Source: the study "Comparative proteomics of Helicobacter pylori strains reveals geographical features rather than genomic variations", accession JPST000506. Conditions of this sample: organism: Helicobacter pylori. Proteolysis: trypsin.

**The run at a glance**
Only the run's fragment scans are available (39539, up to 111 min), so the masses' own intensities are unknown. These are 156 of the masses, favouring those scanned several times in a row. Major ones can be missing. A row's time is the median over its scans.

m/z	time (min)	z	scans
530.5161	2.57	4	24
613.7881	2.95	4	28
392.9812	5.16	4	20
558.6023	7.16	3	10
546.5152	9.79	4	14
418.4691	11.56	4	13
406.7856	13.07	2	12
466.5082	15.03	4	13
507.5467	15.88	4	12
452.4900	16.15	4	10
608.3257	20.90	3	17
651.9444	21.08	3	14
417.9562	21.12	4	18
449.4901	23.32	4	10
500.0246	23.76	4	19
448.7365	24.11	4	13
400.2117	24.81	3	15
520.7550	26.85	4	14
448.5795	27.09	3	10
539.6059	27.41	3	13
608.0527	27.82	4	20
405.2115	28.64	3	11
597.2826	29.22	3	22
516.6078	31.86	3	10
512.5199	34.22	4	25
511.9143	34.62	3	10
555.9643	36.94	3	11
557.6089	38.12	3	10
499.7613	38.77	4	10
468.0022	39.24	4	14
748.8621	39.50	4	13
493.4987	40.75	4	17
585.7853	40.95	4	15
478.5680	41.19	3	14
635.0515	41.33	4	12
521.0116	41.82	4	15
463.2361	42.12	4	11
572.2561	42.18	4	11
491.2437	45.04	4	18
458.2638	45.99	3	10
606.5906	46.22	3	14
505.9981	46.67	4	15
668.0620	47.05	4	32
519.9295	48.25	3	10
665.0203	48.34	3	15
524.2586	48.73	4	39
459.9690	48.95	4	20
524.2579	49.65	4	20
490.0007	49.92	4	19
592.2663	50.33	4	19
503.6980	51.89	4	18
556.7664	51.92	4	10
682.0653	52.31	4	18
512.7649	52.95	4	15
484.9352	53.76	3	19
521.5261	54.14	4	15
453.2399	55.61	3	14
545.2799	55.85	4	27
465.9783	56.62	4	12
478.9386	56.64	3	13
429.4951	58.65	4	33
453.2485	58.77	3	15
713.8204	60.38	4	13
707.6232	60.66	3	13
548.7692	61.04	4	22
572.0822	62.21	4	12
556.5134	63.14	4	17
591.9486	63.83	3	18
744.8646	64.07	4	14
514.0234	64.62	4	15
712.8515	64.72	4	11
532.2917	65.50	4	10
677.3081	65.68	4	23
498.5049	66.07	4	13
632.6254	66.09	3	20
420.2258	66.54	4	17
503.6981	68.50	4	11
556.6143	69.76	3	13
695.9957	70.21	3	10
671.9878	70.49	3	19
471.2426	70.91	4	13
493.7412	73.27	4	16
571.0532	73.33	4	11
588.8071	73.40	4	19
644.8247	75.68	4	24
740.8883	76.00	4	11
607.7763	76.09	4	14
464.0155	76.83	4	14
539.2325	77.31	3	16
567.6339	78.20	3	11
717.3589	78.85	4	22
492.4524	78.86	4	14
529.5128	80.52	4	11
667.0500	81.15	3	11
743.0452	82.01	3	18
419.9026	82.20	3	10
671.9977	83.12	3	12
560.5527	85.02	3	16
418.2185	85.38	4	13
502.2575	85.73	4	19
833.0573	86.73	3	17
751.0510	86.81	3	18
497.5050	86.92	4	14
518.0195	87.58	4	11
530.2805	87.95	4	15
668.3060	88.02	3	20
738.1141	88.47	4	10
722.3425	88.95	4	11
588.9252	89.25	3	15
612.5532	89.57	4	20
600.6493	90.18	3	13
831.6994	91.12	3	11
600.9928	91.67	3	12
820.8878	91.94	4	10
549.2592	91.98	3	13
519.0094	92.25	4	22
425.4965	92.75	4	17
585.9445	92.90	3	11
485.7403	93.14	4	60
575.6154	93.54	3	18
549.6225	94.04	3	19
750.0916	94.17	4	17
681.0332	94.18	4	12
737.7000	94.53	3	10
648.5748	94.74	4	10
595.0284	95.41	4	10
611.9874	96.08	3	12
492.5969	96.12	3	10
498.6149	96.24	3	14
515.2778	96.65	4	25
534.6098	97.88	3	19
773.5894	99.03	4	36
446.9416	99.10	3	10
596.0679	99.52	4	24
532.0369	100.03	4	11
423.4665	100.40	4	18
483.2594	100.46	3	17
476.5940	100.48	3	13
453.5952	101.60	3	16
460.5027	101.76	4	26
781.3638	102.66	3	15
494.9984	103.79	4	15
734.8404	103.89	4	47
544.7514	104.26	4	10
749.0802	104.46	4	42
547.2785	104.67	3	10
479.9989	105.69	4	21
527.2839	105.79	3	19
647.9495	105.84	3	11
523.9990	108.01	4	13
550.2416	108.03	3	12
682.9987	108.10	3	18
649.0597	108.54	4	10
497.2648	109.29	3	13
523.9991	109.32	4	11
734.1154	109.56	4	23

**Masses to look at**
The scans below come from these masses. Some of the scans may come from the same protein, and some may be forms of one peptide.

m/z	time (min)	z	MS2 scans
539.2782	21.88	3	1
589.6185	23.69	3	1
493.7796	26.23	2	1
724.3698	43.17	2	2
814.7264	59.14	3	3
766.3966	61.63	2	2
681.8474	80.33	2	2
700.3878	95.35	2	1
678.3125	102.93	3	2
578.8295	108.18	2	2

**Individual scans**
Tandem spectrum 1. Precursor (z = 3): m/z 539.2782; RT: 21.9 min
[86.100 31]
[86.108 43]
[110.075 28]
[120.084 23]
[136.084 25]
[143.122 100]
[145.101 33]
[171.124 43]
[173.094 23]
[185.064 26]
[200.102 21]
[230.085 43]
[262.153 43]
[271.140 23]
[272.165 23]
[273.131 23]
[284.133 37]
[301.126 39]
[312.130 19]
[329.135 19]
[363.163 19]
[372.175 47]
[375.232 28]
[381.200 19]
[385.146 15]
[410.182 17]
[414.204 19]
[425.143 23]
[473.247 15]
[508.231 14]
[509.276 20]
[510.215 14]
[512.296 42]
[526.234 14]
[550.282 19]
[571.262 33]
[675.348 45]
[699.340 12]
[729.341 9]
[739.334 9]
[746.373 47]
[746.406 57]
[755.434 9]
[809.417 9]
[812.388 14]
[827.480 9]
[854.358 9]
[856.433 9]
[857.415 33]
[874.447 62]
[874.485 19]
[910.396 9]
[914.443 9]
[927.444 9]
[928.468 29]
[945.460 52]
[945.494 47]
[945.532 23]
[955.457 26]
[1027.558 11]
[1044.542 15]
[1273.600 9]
Annotated peaks: 143.122 (a(2)) | 262.153 (y(2)) | 271.140 (int(AQA)) | 272.165 (b(3)) | 363.163 (int(QAY)) | 375.232 (y(3)) | 473.247 (y(8)++) | 512.296 (y(4)) | 675.348 (y(5)) | 729.341 (y(6)-NH3) | 746.406 (y(6)) | 856.433 (y(7)-H2O) | 857.415 (y(7)-NH3) | 874.447 (y(7)) | 927.444 (y(8)-H2O) | 928.468 (y(8)-NH3) | 945.494 (y(8)) | 1027.558 (y(9)-NH3) | 1044.542 (y(9)) | 1273.600 (y(11))
Top candidate: GITADNVAQAYHISR 99%
Protein: Acetyl-CoA C-acetyltransferase (EC518_04185, A0A438XPS7)

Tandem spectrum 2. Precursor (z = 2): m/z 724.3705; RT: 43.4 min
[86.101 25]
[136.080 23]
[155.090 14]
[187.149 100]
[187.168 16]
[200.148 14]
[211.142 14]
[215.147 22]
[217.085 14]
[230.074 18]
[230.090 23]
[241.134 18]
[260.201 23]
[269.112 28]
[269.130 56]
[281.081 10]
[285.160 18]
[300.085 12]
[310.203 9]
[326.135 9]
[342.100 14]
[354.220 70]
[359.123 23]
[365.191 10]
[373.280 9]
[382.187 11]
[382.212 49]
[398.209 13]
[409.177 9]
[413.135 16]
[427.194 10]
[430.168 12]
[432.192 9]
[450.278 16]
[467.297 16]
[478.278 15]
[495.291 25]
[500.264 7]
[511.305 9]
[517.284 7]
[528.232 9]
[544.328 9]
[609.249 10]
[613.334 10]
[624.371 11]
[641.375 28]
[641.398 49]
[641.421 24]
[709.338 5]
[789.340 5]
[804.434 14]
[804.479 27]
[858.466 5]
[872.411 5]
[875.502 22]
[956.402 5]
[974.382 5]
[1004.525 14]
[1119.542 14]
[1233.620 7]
Annotated peaks: 187.149 (a(2)) | 215.147 (b(2)) | 260.201 (y(2)) | 269.130 (int(PGN)) | 285.160 (int(GNI)) | 359.123 (int(NDE)) | 373.280 (y(3)) | 382.212 (int(PGNI)) | 427.194 (b(4)-NH3) | 432.192 (int(YPGN)) | 495.291 (int(PGNIL)) | 544.328 (y(5)) | 624.371 (y(6)-NH3) | 641.398 (y(6)) | 789.340 (b(7)-H2O) | 804.479 (y(7)) | 858.466 (y(8)-NH3) | 875.502 (y(8)) | 1004.525 (y(9)) | 1119.542 (y(10)) | 1233.620 (y(11))
Top candidate: TLNDEAYPGNILK 99%
Protein: GTP cyclohydrolase 1 type 2 homolog (F7218_04350, A0A7K1P0U5)

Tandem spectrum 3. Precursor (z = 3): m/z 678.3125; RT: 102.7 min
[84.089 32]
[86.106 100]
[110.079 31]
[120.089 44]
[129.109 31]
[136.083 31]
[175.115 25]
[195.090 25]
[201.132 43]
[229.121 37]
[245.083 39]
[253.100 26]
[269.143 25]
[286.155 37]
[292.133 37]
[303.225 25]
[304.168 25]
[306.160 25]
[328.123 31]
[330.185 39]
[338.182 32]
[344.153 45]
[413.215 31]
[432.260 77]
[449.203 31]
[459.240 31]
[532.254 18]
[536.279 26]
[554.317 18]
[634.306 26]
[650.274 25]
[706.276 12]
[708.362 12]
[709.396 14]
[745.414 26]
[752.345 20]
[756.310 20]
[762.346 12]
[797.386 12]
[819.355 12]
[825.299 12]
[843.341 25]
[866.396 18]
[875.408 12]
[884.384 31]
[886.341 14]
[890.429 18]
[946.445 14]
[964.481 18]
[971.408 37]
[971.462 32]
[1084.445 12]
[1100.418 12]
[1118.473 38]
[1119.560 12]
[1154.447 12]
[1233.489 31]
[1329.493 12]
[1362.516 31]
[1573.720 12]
Annotated peaks: 303.225 (y(2)) | 328.123 (b(3)-H2O) | 432.260 (y(3)) | 634.306 (y(5)) | 797.386 (y(6)) | 866.396 (y(7)-H2O) | 884.384 (y(7)) | 971.462 (y(8)) | 1118.473 (y(9)) | 1233.489 (y(10))
Top candidate: ETDLIVEDFSSYSDERK 99%
Protein: R4 protein (HGK51_04345, A0ABD7CCF8)

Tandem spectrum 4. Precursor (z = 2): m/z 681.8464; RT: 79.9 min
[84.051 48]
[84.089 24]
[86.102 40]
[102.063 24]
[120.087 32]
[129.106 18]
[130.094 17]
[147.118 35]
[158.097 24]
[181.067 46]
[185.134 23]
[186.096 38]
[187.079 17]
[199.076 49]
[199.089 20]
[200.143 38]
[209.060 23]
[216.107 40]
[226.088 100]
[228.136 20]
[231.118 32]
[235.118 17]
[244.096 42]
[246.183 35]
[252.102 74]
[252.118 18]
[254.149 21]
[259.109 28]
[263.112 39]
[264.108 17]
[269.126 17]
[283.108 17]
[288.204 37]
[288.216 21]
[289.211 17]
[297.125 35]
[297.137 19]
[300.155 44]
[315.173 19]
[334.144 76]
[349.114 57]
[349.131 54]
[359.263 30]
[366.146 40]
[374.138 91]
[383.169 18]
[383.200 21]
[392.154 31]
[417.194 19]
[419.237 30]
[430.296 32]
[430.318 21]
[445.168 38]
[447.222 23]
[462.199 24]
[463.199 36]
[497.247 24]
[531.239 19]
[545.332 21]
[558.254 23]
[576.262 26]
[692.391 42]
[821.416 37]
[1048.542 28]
Annotated peaks: 147.118 (y(1)) | 226.088 (b(2)-H2O) | 244.096 (b(2)) | 246.183 (y(2)) | 297.125 (b(3)-H2O) | 300.155 (int(DAL)) | 359.263 (y(3)) | 430.296 (y(4)) | 447.222 (int(FDAL)) | 545.332 (y(5)) | 692.391 (y(6)) | 821.416 (y(7)) | 1048.542 (y(9))
Top candidate: ENANIEFDALVK 99%
Protein: GTP cyclohydrolase 1 type 2 homolog (F7218_04350, A0A7K1P0U5)

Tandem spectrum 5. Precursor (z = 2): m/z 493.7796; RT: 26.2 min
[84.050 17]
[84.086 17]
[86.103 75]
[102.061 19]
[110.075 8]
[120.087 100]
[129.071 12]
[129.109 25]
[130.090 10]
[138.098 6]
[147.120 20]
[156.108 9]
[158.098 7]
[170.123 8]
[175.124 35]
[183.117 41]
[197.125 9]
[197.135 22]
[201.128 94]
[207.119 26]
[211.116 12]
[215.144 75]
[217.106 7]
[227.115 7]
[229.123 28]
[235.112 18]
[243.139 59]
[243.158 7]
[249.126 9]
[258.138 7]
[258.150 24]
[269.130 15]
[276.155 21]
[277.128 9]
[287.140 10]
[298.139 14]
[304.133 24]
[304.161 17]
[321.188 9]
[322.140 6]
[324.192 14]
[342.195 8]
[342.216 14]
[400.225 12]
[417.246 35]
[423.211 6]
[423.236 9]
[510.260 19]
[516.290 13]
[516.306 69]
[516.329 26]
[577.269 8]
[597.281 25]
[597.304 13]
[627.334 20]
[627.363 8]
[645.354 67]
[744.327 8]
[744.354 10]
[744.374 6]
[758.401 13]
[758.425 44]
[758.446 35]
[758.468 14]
Annotated peaks: 158.098 (y(1)-NH3) | 175.124 (y(1)) | 201.128 (a(2)) | 211.116 (b(2)-H2O) | 229.123 (b(2)) | 287.140 (y(2)-NH3) | 304.161 (y(2)) | 324.192 (b(3)-H2O) | 342.195 (b(3)) | 400.225 (y(3)-NH3) | 417.246 (y(3)) | 516.306 (y(4)) | 627.334 (y(5)-H2O) | 645.354 (y(5)) | 758.446 (y(6))
Top candidate: EVLEVLER 99%
Protein: GTP cyclohydrolase 1 type 2 homolog (F7218_04350, A0A7K1P0U5)

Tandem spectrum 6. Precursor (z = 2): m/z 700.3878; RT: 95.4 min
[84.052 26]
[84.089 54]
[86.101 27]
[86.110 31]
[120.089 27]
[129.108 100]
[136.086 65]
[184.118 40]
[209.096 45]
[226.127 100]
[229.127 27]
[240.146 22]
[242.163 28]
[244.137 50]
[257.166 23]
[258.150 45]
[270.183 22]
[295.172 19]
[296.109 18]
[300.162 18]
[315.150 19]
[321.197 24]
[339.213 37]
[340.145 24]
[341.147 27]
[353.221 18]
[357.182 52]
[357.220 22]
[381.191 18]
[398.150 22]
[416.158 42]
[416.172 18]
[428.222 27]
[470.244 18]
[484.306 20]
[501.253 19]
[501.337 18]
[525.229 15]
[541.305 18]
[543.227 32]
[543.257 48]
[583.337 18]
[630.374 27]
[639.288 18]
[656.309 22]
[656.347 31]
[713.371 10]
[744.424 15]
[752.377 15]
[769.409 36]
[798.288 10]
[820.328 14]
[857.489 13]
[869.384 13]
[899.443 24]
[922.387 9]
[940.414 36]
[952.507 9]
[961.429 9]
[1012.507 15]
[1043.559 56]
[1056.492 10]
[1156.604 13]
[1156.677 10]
Annotated peaks: 226.127 (b(2)-H2O) | 244.137 (b(2)) | 258.150 (y(2)-NH3) | 339.213 (b(3)-H2O) | 357.220 (b(3)) | 484.306 (y(4)-NH3) | 501.337 (y(4)) | 543.257 (b(5)) | 630.374 (y(5)) | 656.347 (b(6)) | 744.424 (y(6)) | 752.377 (b(7)-H2O) | 857.489 (y(7)) | 899.443 (b(8)) | 1012.507 (b(9)) | 1043.559 (y(9)) | 1156.677 (y(10))
Top candidate: DKIDALNELLQK 99%
Protein: R4 protein (HGK51_04345, A0ABD7CCF8)

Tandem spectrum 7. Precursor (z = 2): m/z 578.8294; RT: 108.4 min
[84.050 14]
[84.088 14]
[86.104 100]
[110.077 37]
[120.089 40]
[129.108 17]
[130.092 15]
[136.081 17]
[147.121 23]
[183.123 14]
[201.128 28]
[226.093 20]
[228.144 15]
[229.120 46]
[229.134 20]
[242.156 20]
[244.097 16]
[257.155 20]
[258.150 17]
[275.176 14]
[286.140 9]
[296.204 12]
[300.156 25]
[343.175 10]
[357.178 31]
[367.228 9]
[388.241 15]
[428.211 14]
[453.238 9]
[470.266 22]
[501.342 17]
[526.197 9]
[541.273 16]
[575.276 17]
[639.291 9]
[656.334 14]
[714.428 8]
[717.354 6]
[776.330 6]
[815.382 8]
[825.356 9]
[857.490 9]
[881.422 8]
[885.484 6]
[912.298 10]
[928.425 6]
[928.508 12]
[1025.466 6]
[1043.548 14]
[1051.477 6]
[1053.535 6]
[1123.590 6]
Against scan 6, the neutral mass is about 243.12 Da lighter. Recurring here: scan 6's y(4), y(7) and y(9). Moved by the same mass: that scan's b(8) to 656.334 (b(6) here).
Annotated peaks: 201.128 (a(2)) | 229.120 (b(2)) | 258.150 (y(2)-NH3) | 275.176 (y(2)) | 300.156 (b(3)) | 357.178 (int(LNE)) | 388.241 (y(3)) | 428.211 (int(ALNE)) | 470.266 (int(LNEL)) | 501.342 (y(4)) | 639.291 (b(6)-NH3) | 656.334 (b(6)) | 857.490 (y(7)) | 1043.548 (y(9))
Top candidate: IDALNELLQK 99%
Protein: R4 protein (HGK51_04345, A0ABD7CCF8)

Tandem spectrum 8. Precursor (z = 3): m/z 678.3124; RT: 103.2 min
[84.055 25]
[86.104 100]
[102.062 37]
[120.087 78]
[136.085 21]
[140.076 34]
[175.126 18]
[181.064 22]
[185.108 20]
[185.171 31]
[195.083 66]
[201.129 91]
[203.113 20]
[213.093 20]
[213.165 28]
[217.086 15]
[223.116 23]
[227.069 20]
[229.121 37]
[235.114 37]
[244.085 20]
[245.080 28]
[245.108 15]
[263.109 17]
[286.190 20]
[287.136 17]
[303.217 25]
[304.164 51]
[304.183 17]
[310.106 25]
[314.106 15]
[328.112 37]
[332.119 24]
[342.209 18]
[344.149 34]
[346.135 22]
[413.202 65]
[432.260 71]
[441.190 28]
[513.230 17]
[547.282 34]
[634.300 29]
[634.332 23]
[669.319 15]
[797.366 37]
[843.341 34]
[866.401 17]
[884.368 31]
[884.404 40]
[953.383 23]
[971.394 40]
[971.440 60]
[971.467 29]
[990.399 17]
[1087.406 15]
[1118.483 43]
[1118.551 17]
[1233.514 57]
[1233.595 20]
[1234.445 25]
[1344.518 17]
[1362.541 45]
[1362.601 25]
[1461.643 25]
The same precursor as scan 3 and at about the same time. Recurring here: scan 3's y(2), y(3), y(5), y(8), y(9) and y(10).
Annotated peaks: 213.093 (b(2)-H2O) | 286.190 (y(2)-NH3) | 303.217 (y(2)) | 328.112 (b(3)-H2O) | 344.149 (int(VED)) | 346.135 (b(3)) | 432.260 (y(3)) | 441.190 (b(4)-H2O) | 547.282 (y(4)) | 634.300 (y(5)) | 797.366 (y(6)) | 866.401 (y(7)-H2O) | 884.404 (y(7)) | 971.440 (y(8)) | 1118.483 (y(9)) | 1233.514 (y(10)) | 1344.518 (y(11)-H2O) | 1362.601 (y(11)) | 1461.643 (y(12))
Top candidate: ETDLIVEDFSSYSDERK 99%
Protein: R4 protein (HGK51_04345, A0ABD7CCF8)

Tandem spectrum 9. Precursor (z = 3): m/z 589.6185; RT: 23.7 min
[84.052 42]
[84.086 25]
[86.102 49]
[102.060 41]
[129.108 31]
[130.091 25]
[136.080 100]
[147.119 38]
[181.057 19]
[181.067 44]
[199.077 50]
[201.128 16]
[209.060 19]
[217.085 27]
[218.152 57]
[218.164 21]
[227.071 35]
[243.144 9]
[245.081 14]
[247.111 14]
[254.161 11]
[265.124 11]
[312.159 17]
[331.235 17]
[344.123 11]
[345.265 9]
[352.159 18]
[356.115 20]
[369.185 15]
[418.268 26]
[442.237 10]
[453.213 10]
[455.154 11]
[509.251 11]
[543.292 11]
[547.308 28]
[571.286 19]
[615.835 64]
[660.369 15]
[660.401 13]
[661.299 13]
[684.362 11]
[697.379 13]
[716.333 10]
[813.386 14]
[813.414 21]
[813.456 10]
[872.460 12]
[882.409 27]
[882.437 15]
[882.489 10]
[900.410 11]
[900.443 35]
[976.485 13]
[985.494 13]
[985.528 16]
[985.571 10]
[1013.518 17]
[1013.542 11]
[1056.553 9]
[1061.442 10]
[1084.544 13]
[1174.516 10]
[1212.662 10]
Annotated peaks: 130.091 (y(1)-NH3) | 147.119 (y(1)) | 201.128 (y(2)-NH3) | 217.085 (a(2)) | 218.152 (y(2)) | 227.071 (b(2)-H2O) | 245.081 (b(2)) | 331.235 (y(3)) | 356.115 (b(3)-H2O) | 369.185 (int(PRD)) | 418.268 (y(4)) | 547.308 (y(5)) | 571.286 (int(PRDTT)) | 615.835 (y(11)++) | 660.401 (y(6)) | 697.379 (y(12)++) | 1212.662 (y(11)-H2O)
Top candidate: EDEYPRDTTLESLAK 50%; EDEYPRDTTIESLAK 50%
The I/L forms fit the peaks equally well.
Protein: Acetyl-CoA C-acetyltransferase (EC518_04185, A0A438XPS7)

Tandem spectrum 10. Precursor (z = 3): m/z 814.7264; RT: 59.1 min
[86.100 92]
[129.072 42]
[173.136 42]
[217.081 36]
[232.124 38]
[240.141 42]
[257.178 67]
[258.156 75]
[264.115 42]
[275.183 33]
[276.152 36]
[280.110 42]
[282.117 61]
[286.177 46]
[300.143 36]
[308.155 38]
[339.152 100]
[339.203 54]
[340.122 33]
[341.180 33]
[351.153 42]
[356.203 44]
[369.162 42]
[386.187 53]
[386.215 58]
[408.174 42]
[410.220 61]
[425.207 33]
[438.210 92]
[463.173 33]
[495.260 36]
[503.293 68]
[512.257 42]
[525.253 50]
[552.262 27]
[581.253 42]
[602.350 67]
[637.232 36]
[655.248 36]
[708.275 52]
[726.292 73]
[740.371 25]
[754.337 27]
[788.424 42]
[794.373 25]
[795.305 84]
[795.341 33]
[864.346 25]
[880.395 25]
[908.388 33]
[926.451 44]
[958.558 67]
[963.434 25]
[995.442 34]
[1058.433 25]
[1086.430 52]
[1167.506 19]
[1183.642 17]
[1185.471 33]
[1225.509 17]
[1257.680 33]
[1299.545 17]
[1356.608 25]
Annotated peaks: 264.115 (b(3)-H2O) | 282.117 (b(3)) | 286.177 (int(SVV)) | 339.152 (b(4)) | 386.215 (y(3)-H2O) | 410.220 (a(5)) | 438.210 (b(5)) | 503.293 (y(4)) | 602.350 (y(5)) | 637.232 (b(7)-H2O) | 655.248 (b(7)) | 708.275 (b(8)-H2O) | 726.292 (b(8)) | 788.424 (y(7)) | 795.305 (b(9)-H2O) | 908.388 (b(10)-H2O) | 926.451 (b(10)) | 958.558 (y(9)) | 1086.430 (b(11)) | 1167.506 (b(12)-H2O) | 1183.642 (y(12)-NH3) | 1185.471 (b(12)) | 1257.680 (y(13)) | 1299.545 (b(14)) | 1356.608 (b(15))
Top candidate: SGHGVGC[Carbamidomethyl]ASLC[Carbamidomethyl]VGGGQGLSVVVEQK 99%
Protein: Acetyl-CoA C-acetyltransferase (EC518_04185, A0A438XPS7)

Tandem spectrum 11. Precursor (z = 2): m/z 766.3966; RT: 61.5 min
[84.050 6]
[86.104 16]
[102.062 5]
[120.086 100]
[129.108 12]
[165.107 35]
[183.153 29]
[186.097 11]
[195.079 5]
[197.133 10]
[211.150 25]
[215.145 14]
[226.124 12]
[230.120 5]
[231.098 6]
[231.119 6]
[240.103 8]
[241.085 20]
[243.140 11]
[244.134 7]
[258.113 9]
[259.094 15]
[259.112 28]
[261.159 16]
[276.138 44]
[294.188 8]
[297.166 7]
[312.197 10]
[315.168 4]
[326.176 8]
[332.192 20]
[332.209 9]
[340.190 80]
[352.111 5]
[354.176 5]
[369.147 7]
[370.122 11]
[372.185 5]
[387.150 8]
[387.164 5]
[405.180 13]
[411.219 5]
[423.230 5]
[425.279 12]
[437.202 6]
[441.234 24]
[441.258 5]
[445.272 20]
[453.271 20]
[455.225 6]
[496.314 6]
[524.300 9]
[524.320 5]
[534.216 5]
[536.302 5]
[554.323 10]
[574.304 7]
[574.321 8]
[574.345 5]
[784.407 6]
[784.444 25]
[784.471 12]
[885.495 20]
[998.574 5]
Annotated peaks: 243.140 (y(2)-H2O) | 244.134 (y(2)-NH3) | 259.112 (b(2)-NH3) | 261.159 (y(2)) | 276.138 (b(2)) | 315.168 (y(3)-NH3) | 332.192 (y(3)) | 340.190 (int(PIE)) | 387.150 (int(QEE)) | 387.164 (b(3)-H2O) | 405.180 (b(3)) | 425.279 (int(ITPI)) | 441.234 (int(EITP)) | 445.272 (y(4)) | 453.271 (int(PIEI)) | 524.300 (int(PIEIA)) | 534.216 (b(4)) | 574.321 (y(5)) | 784.444 (y(7)) | 885.495 (y(8)) | 998.574 (y(9))
Top candidate: FQEEITPIEIANK 99%
Protein: Acetyl-CoA C-acetyltransferase (EC518_04185, A0A438XPS7)

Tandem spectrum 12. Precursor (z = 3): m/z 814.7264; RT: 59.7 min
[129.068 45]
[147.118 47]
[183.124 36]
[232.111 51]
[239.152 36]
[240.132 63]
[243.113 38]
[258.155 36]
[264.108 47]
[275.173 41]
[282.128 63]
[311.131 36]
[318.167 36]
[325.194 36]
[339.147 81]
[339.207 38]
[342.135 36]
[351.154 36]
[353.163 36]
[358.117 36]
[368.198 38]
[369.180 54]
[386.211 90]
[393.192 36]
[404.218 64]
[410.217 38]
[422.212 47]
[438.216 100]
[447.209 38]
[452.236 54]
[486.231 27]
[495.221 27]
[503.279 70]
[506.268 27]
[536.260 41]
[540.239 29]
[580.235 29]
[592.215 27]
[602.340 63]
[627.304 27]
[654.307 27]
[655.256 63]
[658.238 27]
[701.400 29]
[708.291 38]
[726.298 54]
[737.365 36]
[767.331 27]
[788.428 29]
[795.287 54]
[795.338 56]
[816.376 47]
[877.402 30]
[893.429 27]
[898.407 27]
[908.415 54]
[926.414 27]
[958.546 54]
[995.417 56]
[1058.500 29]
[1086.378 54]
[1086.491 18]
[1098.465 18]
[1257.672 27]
Same precursor as scan 10. Recurring here: scan 10's b(4), b(5), b(7), b(8), y(5), y(7), y(9) and y(13).
Annotated peaks: 147.118 (y(1)) | 258.155 (y(2)-NH3) | 264.108 (b(3)-H2O) | 275.173 (y(2)) | 282.128 (b(3)) | 339.147 (b(4)) | 386.211 (y(3)-H2O) | 404.218 (y(3)) | 410.217 (a(5)) | 438.216 (b(5)) | 495.221 (b(6)) | 503.279 (y(4)) | 602.340 (y(5)) | 655.256 (b(7)) | 701.400 (y(6)) | 708.291 (b(8)-H2O) | 726.298 (b(8)) | 788.428 (y(7)) | 795.338 (b(9)-H2O) | 898.407 (a(10)) | 908.415 (b(10)-H2O) | 926.414 (b(10)) | 958.546 (y(9)) | 1257.672 (y(13))
Top candidate: SGHGVGC[Carbamidomethyl]ASLC[Carbamidomethyl]VGGGQGLSVVVEQK 99%
Protein: Acetyl-CoA C-acetyltransferase (EC518_04185, A0A438XPS7)

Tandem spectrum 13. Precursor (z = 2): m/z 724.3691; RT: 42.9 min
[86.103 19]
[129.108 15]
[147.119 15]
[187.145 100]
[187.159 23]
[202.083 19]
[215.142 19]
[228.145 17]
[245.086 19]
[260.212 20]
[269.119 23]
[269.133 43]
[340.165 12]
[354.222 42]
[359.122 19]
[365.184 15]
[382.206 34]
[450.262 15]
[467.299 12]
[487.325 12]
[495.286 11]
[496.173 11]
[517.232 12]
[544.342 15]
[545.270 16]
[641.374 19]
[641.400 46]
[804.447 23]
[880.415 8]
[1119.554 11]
The same precursor as scan 2. The peaks in common include that scan's b(2), y(6) and y(10).
Annotated peaks: 187.145 (a(2)) | 215.142 (b(2)) | 269.119 (int(PGN)) | 359.122 (int(NDE)) | 382.206 (int(PGNI)) | 487.325 (y(4)) | 495.286 (int(PGNIL)) | 544.342 (y(5)) | 641.400 (y(6)) | 804.447 (y(7)) | 1119.554 (y(10))
Top candidate: TLNDEAYPGNILK 99%
Protein: GTP cyclohydrolase 1 type 2 homolog (F7218_04350, A0A7K1P0U5)

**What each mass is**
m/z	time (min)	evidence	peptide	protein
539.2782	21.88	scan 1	GITADNVAQAYHISR	Acetyl-CoA C-acetyltransferase (A0A438XPS7)
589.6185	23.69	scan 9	EDEYPRDTTLESLAK (I or L uncertain)	Acetyl-CoA C-acetyltransferase (A0A438XPS7)
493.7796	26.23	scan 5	EVLEVLER	GTP cyclohydrolase 1 type 2 homolog (A0A7K1P0U5)
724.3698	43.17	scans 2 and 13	TLNDEAYPGNILK	GTP cyclohydrolase 1 type 2 homolog (A0A7K1P0U5)
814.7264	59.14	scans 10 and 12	SGHGVGC[Carbamidomethyl]ASLC[Carbamidomethyl]VGGGQGLSVVVEQK	Acetyl-CoA C-acetyltransferase (A0A438XPS7)
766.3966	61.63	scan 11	FQEEITPIEIANK	Acetyl-CoA C-acetyltransferase (A0A438XPS7)
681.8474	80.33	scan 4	ENANIEFDALVK	GTP cyclohydrolase 1 type 2 homolog (A0A7K1P0U5)
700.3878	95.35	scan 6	DKIDALNELLQK	R4 protein (A0ABD7CCF8)
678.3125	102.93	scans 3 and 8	ETDLIVEDFSSYSDERK	R4 protein (A0ABD7CCF8)
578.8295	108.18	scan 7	IDALNELLQK	R4 protein (A0ABD7CCF8)

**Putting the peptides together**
- Scans 1, 9, 10, 11 and 12: 4 peptides of Acetyl-CoA C-acetyltransferase (EC518_04185, A0A438XPS7). These scans cover residues 158-172, 195-207, 215-229 and 367-391 of its 391 residues.
- Scans 2, 4, 5 and 13: 3 peptides of GTP cyclohydrolase 1 type 2 homolog (F7218_04350, A0A7K1P0U5). These scans cover residues 6-13, 73-85 and 130-141 of its 243 residues.
- Scans 3, 6, 7 and 8: 3 peptides of R4 protein (HGK51_04345, A0ABD7CCF8). These scans cover residues 56-67 and 103-119 of its 128 residues.